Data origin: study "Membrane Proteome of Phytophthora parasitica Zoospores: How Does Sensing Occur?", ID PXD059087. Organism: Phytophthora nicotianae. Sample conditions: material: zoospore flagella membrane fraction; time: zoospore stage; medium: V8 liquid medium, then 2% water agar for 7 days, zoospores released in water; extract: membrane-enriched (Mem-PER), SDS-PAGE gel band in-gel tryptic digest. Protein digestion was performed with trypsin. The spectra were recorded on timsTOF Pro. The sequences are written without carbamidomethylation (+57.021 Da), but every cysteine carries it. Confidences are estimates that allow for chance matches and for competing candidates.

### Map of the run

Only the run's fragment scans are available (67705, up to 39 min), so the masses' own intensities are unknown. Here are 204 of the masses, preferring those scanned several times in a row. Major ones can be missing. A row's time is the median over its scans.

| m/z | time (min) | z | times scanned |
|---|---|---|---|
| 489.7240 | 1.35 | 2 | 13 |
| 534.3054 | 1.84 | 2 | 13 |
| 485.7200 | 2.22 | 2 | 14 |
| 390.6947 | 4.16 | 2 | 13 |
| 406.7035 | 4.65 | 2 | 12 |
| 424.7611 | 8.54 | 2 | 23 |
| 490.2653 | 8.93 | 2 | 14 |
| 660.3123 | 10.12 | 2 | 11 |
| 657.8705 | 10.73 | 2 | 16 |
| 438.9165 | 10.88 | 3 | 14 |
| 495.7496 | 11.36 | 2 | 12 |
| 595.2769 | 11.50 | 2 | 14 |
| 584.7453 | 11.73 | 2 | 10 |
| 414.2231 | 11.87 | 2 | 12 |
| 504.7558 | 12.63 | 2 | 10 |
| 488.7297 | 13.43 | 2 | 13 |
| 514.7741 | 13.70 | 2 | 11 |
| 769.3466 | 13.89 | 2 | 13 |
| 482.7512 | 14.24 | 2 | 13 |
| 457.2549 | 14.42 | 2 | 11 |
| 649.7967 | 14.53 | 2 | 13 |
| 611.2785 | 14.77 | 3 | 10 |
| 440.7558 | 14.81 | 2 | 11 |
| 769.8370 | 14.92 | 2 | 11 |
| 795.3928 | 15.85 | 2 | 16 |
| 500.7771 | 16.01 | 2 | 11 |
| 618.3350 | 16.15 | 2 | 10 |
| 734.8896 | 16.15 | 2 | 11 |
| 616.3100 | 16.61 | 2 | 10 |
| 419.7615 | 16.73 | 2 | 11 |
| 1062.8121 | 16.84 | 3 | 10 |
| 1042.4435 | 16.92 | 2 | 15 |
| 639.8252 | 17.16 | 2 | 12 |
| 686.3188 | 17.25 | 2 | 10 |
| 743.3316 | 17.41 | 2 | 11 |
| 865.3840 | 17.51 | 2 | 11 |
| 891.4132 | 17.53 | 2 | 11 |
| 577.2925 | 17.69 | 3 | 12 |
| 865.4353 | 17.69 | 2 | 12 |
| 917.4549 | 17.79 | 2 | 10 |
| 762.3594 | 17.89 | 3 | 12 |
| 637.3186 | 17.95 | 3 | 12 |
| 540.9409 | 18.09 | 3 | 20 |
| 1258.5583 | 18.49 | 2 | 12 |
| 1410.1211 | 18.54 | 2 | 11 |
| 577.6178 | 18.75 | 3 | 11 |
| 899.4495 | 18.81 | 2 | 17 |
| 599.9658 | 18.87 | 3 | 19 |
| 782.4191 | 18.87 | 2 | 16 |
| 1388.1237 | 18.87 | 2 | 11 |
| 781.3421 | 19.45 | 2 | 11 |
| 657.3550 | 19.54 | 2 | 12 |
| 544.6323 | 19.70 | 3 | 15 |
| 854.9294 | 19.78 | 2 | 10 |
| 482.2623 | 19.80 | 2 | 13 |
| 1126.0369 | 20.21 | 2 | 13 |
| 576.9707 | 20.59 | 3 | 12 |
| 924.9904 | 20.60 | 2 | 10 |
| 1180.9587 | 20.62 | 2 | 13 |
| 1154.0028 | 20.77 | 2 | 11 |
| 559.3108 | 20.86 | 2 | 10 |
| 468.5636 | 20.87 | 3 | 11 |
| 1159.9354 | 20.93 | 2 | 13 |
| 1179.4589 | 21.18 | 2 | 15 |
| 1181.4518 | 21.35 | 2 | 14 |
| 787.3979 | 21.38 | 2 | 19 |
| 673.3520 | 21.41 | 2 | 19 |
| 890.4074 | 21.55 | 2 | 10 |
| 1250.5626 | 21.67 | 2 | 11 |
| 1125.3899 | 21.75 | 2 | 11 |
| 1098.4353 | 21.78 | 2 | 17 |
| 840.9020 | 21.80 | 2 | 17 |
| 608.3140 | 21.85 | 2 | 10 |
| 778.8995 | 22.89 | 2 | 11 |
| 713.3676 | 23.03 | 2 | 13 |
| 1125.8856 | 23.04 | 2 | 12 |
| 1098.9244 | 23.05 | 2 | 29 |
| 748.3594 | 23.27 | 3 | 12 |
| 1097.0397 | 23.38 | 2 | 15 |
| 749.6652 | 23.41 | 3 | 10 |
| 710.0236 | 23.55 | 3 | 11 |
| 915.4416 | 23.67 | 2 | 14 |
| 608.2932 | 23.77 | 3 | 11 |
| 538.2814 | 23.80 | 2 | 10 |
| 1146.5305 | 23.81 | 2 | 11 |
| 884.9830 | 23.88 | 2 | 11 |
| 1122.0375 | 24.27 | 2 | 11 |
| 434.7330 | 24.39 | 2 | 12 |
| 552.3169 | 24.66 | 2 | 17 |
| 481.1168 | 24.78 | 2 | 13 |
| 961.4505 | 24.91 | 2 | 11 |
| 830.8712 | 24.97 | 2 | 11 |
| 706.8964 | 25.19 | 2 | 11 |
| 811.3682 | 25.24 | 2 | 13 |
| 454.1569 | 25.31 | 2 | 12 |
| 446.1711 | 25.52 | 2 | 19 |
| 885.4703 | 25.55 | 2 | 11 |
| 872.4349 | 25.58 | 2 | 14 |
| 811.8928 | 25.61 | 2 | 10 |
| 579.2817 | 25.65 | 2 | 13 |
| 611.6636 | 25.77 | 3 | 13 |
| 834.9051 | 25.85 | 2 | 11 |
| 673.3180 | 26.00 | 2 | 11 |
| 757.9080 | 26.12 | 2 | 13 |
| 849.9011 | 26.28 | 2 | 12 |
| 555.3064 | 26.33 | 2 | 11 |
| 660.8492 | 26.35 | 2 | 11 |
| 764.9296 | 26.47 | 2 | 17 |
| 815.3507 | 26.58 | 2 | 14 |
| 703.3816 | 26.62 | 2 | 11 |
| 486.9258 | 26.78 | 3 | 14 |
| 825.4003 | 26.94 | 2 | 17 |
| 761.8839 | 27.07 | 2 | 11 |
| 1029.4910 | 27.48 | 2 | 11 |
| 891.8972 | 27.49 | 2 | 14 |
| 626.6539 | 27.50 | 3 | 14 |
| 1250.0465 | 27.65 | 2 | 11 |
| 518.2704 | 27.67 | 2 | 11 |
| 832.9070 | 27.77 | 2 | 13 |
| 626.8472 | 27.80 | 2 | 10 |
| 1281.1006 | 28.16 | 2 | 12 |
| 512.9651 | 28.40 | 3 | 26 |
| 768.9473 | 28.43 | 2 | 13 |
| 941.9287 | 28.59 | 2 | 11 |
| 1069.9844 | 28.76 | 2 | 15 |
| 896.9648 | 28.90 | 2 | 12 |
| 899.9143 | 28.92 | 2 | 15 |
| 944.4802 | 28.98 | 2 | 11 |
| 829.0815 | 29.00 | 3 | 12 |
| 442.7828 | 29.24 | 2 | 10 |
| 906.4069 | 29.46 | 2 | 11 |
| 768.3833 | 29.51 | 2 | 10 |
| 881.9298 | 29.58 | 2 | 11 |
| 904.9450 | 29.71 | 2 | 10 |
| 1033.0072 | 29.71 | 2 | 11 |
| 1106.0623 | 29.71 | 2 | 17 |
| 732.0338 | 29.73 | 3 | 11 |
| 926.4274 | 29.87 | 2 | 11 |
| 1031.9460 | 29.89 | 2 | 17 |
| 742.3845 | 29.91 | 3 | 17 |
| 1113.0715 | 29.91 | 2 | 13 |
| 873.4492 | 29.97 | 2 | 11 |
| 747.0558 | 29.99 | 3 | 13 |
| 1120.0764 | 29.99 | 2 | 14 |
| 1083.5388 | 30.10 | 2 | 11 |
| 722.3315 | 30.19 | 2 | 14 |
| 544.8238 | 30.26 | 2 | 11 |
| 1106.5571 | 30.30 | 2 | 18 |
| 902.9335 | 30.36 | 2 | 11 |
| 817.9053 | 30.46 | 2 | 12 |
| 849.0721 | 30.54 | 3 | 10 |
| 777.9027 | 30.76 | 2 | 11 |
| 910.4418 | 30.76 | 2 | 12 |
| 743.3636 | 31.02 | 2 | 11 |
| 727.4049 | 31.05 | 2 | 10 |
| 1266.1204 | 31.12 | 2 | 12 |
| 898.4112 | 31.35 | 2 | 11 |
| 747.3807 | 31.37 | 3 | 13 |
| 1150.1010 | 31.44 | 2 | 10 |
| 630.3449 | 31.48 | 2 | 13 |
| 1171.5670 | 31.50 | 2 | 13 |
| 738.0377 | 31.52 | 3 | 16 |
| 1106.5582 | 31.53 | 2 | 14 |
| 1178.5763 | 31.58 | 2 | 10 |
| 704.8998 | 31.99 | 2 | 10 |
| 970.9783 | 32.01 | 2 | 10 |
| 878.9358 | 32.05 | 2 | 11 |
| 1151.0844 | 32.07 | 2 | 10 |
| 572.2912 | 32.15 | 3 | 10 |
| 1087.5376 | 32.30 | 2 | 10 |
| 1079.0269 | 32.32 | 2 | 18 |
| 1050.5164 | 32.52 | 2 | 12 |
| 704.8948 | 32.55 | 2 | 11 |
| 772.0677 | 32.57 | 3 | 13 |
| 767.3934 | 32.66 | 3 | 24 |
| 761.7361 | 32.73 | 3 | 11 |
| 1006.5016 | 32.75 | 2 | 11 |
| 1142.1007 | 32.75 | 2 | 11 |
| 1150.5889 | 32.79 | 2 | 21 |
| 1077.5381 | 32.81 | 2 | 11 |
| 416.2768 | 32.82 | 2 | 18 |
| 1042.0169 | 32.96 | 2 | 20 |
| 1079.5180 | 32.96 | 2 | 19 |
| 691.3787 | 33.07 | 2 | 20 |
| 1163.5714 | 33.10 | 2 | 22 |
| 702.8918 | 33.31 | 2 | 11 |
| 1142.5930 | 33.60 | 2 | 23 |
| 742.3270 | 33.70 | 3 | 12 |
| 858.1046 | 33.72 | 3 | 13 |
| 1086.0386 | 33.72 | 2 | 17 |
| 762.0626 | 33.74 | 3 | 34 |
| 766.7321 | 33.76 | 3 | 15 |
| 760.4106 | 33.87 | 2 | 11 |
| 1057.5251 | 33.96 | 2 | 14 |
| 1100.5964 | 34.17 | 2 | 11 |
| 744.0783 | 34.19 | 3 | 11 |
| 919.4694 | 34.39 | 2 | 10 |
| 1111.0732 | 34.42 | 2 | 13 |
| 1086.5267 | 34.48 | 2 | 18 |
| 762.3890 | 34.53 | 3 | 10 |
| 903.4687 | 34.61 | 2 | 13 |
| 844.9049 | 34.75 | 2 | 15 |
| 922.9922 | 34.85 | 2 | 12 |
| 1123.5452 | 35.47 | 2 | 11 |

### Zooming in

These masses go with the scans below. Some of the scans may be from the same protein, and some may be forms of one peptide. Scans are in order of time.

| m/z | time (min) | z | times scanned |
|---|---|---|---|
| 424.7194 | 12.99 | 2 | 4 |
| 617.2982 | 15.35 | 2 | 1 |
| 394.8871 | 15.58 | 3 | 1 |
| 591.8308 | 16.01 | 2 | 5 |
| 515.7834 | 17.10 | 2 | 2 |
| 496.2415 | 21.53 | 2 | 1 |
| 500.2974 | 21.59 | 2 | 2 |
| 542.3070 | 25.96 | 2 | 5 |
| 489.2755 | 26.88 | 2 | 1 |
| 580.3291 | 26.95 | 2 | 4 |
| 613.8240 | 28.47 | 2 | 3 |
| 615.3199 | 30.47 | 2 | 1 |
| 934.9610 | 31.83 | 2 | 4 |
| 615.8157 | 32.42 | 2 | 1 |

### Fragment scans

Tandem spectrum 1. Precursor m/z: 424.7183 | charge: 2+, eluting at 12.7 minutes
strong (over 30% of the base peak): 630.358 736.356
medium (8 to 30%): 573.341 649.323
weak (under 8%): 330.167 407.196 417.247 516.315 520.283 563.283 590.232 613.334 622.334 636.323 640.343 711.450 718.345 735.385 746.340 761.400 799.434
Marked peaks:
m/z 417.247: y3
m/z 516.315: y4
m/z 573.341: y5
m/z 630.358: y6
m/z 761.400: y7
m/z 613.334: y6-NH3
Assignment: SMGGVLER
Certainty: 0.99
Looks chimeric with: LSELMEK, charge 2, m/z 425.22; its peaks: b3 330.167, y3 407.196, y4 520.283, y5 649.323, y6 736.356

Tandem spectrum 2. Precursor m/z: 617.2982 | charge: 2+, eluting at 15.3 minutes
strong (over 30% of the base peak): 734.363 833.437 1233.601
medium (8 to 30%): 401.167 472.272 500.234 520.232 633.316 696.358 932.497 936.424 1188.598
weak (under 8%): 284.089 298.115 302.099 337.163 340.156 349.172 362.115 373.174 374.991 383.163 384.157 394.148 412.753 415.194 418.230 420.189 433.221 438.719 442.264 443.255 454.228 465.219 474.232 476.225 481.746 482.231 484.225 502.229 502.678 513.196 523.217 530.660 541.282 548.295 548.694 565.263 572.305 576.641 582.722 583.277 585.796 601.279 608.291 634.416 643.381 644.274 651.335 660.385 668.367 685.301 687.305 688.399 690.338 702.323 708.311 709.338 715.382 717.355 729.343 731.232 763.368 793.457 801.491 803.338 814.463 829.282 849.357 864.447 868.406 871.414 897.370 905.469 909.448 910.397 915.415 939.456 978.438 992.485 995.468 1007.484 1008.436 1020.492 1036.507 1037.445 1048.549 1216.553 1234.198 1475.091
Marked peaks:
m/z 520.232: y4
m/z 633.316: y5
m/z 734.363: y6
m/z 833.437: y7
m/z 932.497: y8
m/z 302.099: b3
m/z 401.167: b4
m/z 500.234: b5
m/z 601.279: b6
m/z 284.089: b3-H2O
m/z 383.163: b4-H2O
m/z 482.231: b5-H2O
m/z 583.277: b6-H2O
m/z 696.358: b7-H2O
m/z 373.174: a4
m/z 608.291: prec-H2O^2
Assignment: EGDVVTIGQCR
Certainty: 0.99

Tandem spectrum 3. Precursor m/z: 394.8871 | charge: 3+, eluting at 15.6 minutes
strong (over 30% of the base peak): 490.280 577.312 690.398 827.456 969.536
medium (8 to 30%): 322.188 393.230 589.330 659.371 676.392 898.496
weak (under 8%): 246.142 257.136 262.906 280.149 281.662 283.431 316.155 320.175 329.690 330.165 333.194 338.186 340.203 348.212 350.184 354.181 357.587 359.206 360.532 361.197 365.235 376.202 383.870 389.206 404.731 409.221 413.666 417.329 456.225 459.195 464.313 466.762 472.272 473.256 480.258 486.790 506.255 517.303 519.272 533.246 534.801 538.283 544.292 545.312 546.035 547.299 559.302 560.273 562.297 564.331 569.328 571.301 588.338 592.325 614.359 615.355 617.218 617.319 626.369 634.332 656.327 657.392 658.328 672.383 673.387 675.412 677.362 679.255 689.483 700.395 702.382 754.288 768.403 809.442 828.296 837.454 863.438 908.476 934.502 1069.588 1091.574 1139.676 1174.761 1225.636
Marked peaks:
m/z 322.188: y2
m/z 393.230: y3
m/z 490.280: y4
m/z 577.312: y5
m/z 690.398: y6
m/z 827.456: y7
m/z 898.496: y8
m/z 969.536: y9
m/z 534.801: y10^2
m/z 376.202: y3-NH3
m/z 472.272: y4-H2O
m/z 473.256: y4-NH3
m/z 559.302: y5-H2O
m/z 672.383: y6-H2O
m/z 809.442: y7-H2O
m/z 338.186: b4-H2O
m/z 389.206: prec-NH3^3
m/z 409.221: int. AHLS
Assignment: NVAAHLSPAFR
Certainty: 0.99

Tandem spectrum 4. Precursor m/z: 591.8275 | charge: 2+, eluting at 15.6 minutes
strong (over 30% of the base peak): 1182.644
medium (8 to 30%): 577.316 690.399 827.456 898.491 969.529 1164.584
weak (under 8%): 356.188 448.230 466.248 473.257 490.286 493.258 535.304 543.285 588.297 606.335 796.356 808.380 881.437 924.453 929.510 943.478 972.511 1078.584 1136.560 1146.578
Same neutral mass as scan 3, at another charge and at about the same time. Recurring here: scan 3's y4, y5, y6, y7, y8 and y9.
Marked peaks:
m/z 490.286: y4
m/z 577.316: y5
m/z 690.399: y6
m/z 827.456: y7
m/z 898.491: y8
m/z 969.529: y9
m/z 356.188: b4
m/z 493.258: b5
m/z 606.335: b6
m/z 473.257: y4-NH3
m/z 1182.644: prec
Assignment: NVAAHLSPAFR
Certainty: 0.99

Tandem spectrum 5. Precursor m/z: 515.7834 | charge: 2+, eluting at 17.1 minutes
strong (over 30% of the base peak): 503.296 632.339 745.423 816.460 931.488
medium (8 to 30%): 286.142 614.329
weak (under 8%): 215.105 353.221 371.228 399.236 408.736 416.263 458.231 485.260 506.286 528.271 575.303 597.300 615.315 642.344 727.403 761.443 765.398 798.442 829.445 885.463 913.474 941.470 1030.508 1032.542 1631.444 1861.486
Marked peaks:
m/z 416.263: y3
m/z 503.296: y4
m/z 632.339: y5
m/z 745.423: y6
m/z 816.460: y7
m/z 408.736: y7^2
m/z 931.488: y8
m/z 215.105: b2
m/z 286.142: b3
m/z 528.271: b5
m/z 399.236: y3-NH3
m/z 614.329: y5-H2O
m/z 615.315: y5-NH3
m/z 913.474: y8-H2O
Assignment: VDALESQLR
Certainty: 0.99

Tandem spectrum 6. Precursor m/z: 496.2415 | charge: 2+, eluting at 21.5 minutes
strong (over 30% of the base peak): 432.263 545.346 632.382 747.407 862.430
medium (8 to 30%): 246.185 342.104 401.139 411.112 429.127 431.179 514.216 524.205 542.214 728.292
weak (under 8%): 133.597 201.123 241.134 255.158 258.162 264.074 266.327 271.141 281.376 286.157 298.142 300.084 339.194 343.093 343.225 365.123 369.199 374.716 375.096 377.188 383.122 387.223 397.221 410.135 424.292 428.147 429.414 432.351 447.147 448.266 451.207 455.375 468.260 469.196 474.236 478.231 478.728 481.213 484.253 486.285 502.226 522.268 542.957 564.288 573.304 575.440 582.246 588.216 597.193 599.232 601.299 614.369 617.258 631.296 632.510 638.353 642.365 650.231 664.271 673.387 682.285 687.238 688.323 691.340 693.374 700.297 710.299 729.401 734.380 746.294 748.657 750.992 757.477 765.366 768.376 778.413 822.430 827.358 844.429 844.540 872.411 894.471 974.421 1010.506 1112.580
Marked peaks:
m/z 246.185: y2
m/z 432.263: y3
m/z 545.346: y4
m/z 632.382: y5
m/z 747.407: y6
m/z 862.430: y7
m/z 746.294: b6
m/z 614.369: y5-H2O
m/z 729.401: y6-H2O
m/z 844.429: y7-H2O
m/z 429.127: b4-H2O
m/z 542.214: b5-H2O
m/z 728.292: b6-H2O
m/z 827.358: b7-H2O
m/z 201.123: int. SL
m/z 258.162: int. WV-CO
m/z 286.157: int. WV
m/z 431.179: int. DDSL
Assignment: EDDSLWVK
Certainty: 0.99

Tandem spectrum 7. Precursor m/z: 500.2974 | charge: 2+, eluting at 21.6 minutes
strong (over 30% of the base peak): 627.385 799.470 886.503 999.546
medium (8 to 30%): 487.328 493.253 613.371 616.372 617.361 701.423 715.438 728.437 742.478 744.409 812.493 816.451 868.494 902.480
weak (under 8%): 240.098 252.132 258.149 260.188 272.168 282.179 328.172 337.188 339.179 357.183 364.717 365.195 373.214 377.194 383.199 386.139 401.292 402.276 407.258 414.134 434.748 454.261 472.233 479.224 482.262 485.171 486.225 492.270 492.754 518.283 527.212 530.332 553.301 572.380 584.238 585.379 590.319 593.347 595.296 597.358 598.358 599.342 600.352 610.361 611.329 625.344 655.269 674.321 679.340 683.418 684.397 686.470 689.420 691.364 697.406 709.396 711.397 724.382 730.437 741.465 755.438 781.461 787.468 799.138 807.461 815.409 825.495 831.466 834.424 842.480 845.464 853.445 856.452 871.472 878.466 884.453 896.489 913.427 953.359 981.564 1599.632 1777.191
Marked peaks:
m/z 401.292: y3
m/z 530.332: y4
m/z 627.385: y5
m/z 728.437: y6
m/z 364.717: y6^2
m/z 799.470: y7
m/z 886.503: y8
m/z 373.214: b4
m/z 610.361: y5-NH3
m/z 711.397: y6-NH3
m/z 781.461: y7-H2O
m/z 868.494: y8-H2O
m/z 434.748: y8-H2O^2
m/z 807.461: b8-H2O
Assignment: ISATPEILR
Certainty: 0.99
Looks chimeric with: EGPVEINLK, charge 2, m/z 499.78; its peaks: y4 487.328, y5 616.372, y6 715.438, y7 812.493

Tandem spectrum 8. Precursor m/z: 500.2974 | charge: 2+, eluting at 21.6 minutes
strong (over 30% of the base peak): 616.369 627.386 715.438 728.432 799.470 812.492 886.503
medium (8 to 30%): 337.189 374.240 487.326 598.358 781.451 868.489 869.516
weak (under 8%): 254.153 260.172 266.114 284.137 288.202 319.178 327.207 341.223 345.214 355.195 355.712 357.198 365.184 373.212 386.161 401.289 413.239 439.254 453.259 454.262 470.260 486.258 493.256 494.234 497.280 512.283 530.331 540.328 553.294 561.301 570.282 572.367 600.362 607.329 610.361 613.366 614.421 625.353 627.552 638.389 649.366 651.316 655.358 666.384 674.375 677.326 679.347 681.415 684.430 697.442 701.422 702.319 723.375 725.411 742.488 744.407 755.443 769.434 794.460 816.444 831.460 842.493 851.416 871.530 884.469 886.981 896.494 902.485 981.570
The same precursor as scan 7 and at about the same time. The peaks in common include that scan's b4, y3, y4, y5, y6, y7 and y8.
Marked peaks:
m/z 288.202: y2
m/z 401.289: y3
m/z 530.331: y4
m/z 627.386: y5
m/z 728.432: y6
m/z 799.470: y7
m/z 886.503: y8
m/z 373.212: b4
m/z 470.260: b5
m/z 610.361: y5-NH3
m/z 355.712: y6-H2O^2
m/z 868.489: y8-H2O
m/z 254.153: b3-H2O
m/z 355.195: b4-H2O
m/z 345.214: a4
Assignment: ISATPEILR
Certainty: 0.99
Looks chimeric with: EGPVEINLK, charge 2, m/z 499.78; its peaks: y3 374.240, y4 487.326, y5 616.369, y6 715.438, y7 812.492, y8 869.516

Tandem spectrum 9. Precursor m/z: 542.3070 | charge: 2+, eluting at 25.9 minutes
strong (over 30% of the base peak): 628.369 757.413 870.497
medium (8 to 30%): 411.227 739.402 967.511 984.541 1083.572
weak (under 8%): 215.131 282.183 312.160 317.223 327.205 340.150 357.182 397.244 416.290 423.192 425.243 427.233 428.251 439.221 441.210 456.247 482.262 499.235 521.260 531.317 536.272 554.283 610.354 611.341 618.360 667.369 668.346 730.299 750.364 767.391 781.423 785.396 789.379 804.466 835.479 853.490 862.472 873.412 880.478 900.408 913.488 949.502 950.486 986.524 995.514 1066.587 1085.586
Marked peaks:
m/z 317.223: y3
m/z 416.290: y4
m/z 531.317: y5
m/z 628.369: y6
m/z 757.413: y7
m/z 870.497: y8
m/z 984.541: y9
m/z 327.205: b3
m/z 456.247: b4
m/z 767.391: b7
m/z 880.478: b8
m/z 610.354: y6-H2O
m/z 611.341: y6-NH3
m/z 739.402: y7-H2O
m/z 967.511: y9-NH3
m/z 439.221: b4-NH3
m/z 536.272: b5-NH3
m/z 750.364: b7-NH3
m/z 862.472: b8-H2O
m/z 428.251: a4
m/z 425.243: int. PDVL
m/z 482.262: int. PDVLG
Assignment: VNLEPDVLGK
Certainty: 0.99

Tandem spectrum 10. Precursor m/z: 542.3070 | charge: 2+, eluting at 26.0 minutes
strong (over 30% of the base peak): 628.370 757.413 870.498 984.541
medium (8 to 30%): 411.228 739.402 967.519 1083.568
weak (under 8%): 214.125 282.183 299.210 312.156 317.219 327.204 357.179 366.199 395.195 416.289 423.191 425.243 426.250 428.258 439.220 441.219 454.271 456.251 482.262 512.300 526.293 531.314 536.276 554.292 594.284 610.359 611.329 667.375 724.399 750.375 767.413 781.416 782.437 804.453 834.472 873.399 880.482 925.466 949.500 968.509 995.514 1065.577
The same precursor as scan 9 and at about the same time. The peaks in common include scan 9's b8, y3, y4, y5, y6, y7, y8 and y9.
Marked peaks:
m/z 317.219: y3
m/z 416.289: y4
m/z 531.314: y5
m/z 628.370: y6
m/z 757.413: y7
m/z 870.498: y8
m/z 984.541: y9
m/z 327.204: b3
m/z 456.251: b4
m/z 880.482: b8
m/z 610.359: y6-H2O
m/z 739.402: y7-H2O
m/z 967.519: y9-NH3
m/z 439.220: b4-NH3
m/z 536.276: b5-NH3
m/z 750.375: b7-NH3
m/z 299.210: a3
m/z 312.156: int. PDV
m/z 357.179: int. NLE
m/z 425.243: int. PDVL
m/z 482.262: int. PDVLG
Assignment: VNLEPDVLGK
Certainty: 0.99

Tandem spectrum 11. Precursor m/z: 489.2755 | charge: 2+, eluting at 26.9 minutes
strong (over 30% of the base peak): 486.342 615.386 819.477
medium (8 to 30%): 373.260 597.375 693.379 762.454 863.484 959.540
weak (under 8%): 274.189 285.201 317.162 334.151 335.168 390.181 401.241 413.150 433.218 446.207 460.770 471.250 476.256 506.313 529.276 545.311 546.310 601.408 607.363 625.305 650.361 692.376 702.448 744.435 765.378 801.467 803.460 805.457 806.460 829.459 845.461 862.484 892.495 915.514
Marked peaks:
m/z 274.189: y2
m/z 373.260: y3
m/z 486.342: y4
m/z 615.386: y5
m/z 762.454: y6
m/z 819.477: y7
m/z 460.770: y8^2
m/z 597.375: y5-H2O
m/z 801.467: y7-H2O
m/z 401.241: y7-H2O^2
Assignment: GTGFELVVR
Certainty: 0.99

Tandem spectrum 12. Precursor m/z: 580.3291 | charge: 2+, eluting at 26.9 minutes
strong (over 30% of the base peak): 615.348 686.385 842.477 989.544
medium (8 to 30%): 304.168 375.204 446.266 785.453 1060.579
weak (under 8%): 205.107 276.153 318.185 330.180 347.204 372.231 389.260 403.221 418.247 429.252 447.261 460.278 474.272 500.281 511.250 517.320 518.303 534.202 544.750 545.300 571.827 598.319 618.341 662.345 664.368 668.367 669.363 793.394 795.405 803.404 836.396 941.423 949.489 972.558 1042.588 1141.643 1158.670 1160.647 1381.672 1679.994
Marked peaks:
m/z 615.348: y5
m/z 686.385: y6
m/z 785.453: y7
m/z 842.477: y8
m/z 989.544: y9
m/z 1060.579: y10
m/z 318.185: b3
m/z 375.204: b4
m/z 474.272: b5
m/z 500.281: y4-H2O
m/z 598.319: y5-NH3
m/z 669.363: y6-NH3
m/z 304.168: int. FGV
Assignment: VAFGVAPETLR
Certainty: 0.99

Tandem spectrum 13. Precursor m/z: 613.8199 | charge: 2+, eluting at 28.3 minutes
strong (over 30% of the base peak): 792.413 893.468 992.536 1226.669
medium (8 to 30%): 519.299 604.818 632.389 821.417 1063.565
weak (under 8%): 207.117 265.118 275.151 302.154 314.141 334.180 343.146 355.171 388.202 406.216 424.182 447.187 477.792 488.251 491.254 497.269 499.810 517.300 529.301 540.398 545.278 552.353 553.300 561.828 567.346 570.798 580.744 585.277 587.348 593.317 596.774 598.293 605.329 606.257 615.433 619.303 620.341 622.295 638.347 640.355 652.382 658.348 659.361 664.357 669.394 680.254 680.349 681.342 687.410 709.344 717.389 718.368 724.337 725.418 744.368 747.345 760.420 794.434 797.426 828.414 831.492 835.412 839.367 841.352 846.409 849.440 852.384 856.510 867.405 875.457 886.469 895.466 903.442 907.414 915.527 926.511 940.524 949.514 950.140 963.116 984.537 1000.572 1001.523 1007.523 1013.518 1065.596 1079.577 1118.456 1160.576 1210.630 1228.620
Marked peaks:
m/z 406.216: y3
m/z 519.299: y4
m/z 632.389: y5
m/z 792.413: y6
m/z 893.468: y7
m/z 992.536: y8
m/z 1063.565: y9
m/z 334.180: b3
m/z 821.417: b7
m/z 388.202: y6-NH3^2
m/z 875.457: y7-H2O
m/z 488.251: y8-NH3^2
m/z 207.117: a2
m/z 604.818: prec-H2O^2
Assignment: YAVTCLIMQK
Certainty: 0.99

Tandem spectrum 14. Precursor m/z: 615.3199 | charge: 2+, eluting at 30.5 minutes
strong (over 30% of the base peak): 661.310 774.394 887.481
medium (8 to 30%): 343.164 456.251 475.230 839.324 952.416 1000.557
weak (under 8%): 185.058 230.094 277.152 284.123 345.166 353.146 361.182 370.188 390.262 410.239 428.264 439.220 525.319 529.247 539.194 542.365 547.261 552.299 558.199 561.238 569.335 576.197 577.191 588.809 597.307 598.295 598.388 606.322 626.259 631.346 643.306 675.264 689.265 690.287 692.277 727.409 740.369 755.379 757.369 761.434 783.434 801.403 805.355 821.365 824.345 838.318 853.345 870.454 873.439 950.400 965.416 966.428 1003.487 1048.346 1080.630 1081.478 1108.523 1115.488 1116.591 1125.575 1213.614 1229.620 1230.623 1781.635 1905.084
Marked peaks:
m/z 361.182: y3
m/z 475.230: y4
m/z 661.310: y5
m/z 774.394: y6
m/z 887.481: y7
m/z 1000.557: y8
m/z 343.164: b3
m/z 456.251: b4
m/z 569.335: b5
m/z 643.306: y5-H2O
m/z 757.369: y6-NH3
m/z 870.454: y7-NH3
m/z 439.220: b4-NH3
m/z 606.322: prec-H2O^2
Assignment: NDLLLWNGER
Certainty: 0.99

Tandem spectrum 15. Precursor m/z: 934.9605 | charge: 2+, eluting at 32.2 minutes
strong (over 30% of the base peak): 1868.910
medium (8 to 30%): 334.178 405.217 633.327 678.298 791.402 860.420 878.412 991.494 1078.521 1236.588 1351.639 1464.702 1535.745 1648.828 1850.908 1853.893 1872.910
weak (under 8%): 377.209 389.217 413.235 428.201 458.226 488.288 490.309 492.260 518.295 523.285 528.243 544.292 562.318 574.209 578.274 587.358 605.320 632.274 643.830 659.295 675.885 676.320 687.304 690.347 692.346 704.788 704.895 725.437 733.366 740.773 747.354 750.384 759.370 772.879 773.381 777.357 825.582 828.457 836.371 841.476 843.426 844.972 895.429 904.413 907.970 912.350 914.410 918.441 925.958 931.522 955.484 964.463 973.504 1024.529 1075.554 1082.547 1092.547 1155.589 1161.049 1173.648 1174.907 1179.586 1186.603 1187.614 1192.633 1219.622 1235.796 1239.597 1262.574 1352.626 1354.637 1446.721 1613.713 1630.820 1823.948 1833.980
Marked peaks:
m/z 389.217: y3
m/z 678.298: y5
m/z 777.357: y6
m/z 1078.521: y9
m/z 1179.586: y10
m/z 1236.588: y11
m/z 676.320: y12^2
m/z 1464.702: y13
m/z 1535.745: y14
m/z 1648.828: y15
m/z 334.178: b3
m/z 405.217: b4
m/z 518.295: b5
m/z 633.327: b6
m/z 690.347: b7
m/z 791.402: b8
m/z 878.412: b9
m/z 991.494: b10
m/z 1092.547: b11
m/z 1351.639: b13
m/z 759.370: y14-H2O^2
m/z 1630.820: y15-H2O
m/z 773.381: b8-H2O
m/z 860.420: b9-H2O
m/z 973.504: b10-H2O
m/z 925.958: prec-H2O^2
m/z 1868.910: prec
Assignment: GYIAIDGTSLTVCEVDR
Certainty: 0.99

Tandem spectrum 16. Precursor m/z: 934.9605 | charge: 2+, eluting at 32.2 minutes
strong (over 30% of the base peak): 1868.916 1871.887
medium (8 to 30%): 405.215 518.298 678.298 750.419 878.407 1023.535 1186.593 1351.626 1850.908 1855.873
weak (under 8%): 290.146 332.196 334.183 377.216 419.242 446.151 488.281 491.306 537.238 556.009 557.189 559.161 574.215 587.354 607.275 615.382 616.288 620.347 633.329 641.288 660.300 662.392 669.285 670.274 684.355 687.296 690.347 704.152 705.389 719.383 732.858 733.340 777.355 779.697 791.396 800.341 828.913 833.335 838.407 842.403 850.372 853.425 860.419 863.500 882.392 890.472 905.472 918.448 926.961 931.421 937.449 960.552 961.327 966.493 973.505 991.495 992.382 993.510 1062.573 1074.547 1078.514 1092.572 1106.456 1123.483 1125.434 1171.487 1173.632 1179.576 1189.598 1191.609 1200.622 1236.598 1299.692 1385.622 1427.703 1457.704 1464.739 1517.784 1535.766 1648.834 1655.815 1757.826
The same precursor as scan 15 and at about the same time. Shared peaks include that scan's b10, y5, y6, y9, y10, y11, y14 and y15.
Marked peaks:
m/z 290.146: y2
m/z 678.298: y5
m/z 777.355: y6
m/z 878.407: y7
m/z 1078.514: y9
m/z 1179.576: y10
m/z 1236.598: y11
m/z 1351.626: y12
m/z 732.858: y13^2
m/z 1535.766: y14
m/z 1648.834: y15
m/z 405.215: b4
m/z 518.298: b5
m/z 633.329: b6
m/z 690.347: b7
m/z 791.396: b8
m/z 991.495: b10
m/z 1092.572: b11
m/z 1191.609: b12
m/z 860.419: b9-H2O
m/z 973.505: b10-H2O
m/z 1074.547: b11-H2O
m/z 1173.632: b12-H2O
m/z 1868.916: prec
Assignment: GYIAIDGTSLTVCEVDR
Certainty: 0.99

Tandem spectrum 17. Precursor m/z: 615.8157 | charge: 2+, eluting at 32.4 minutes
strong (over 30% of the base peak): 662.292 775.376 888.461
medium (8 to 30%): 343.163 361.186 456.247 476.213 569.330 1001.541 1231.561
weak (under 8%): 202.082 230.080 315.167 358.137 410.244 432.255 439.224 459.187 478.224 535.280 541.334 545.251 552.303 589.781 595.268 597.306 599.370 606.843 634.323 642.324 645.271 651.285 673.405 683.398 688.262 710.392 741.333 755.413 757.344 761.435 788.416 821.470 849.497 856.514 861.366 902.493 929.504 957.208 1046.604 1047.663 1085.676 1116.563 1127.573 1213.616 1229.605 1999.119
Compared with scan 14, the neutral mass is about 0.99 Da heavier. Recurring here: that scan's b3, b4, b5 and y3. Shifted by that mass: scan 14's y4 to 476.213, y5 to 662.292, y6 to 775.376, y7 to 888.461, y8 to 1001.541.
Marked peaks:
m/z 361.186: y3
m/z 476.213: y4
m/z 662.292: y5
m/z 775.376: y6
m/z 888.461: y7
m/z 1001.541: y8
m/z 1116.563: y9
m/z 230.080: b2
m/z 343.163: b3
m/z 456.247: b4
m/z 569.330: b5
m/z 755.413: b6
m/z 459.187: y4-NH3
m/z 645.271: y5-NH3
m/z 439.224: b4-NH3
m/z 552.303: b5-NH3
m/z 202.082: a2
m/z 315.167: a3
m/z 541.334: a5
Assignment: NDLLLWN[Deamidated]GER
Certainty: 0.99

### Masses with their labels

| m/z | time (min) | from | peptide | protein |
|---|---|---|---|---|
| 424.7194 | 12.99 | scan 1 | SMGGVLER | Riboflavin synthase (W2NRX4) |
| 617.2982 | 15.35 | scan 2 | EGDVVTIGQCR | Thioredoxin (A0A0W8DJF3) |
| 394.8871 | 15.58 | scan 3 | NVAAHLSPAFR | Thioredoxin (A0A0W8DJF3) |
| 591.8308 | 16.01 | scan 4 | NVAAHLSPAFR | Thioredoxin (A0A0W8DJF3) |
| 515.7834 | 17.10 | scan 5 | VDALESQLR | Riboflavin synthase (W2NRX4) |
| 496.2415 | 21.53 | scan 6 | EDDSLWVK | Riboflavin synthase (W2NRX4) |
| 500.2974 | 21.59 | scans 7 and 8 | ISATPEILR | Riboflavin synthase (W2NRX4) |
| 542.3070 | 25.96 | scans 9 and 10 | VNLEPDVLGK | Riboflavin synthase (W2NRX4) |
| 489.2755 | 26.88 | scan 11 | GTGFELVVR | Riboflavin synthase (W2NRX4) |
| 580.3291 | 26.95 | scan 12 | VAFGVAPETLR | Riboflavin synthase (W2NRX4) |
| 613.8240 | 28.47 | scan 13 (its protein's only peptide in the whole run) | YAVTCLIMQK | Dynein light chain Tctex-type (W2L208) (rests on one peptide) |
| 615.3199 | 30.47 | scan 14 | NDLLLWNGER | Riboflavin synthase (W2NRX4) |
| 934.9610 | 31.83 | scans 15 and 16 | GYIAIDGTSLTVCEVDR | Riboflavin synthase (W2NRX4) |
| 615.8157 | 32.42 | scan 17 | NDLLLWN[Deamidated]GER | Riboflavin synthase (W2NRX4) |

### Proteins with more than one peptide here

- Scans 1, 5, 6, 7, 8, 9, 10, 11, 12, 14, 15, 16 and 17: 9 peptides of Riboflavin synthase (L914_05315, W2NRX4). These scans cover residues 19-37, 68-78, 124-140, 146-162, 190-199 and 204-220 of its 243 residues.
- Scans 2, 3 and 4: 2 peptides of Thioredoxin (AM588_10006093, A0A0W8DJF3). These scans cover residues 165-175 and 178-188 of its 219 residues.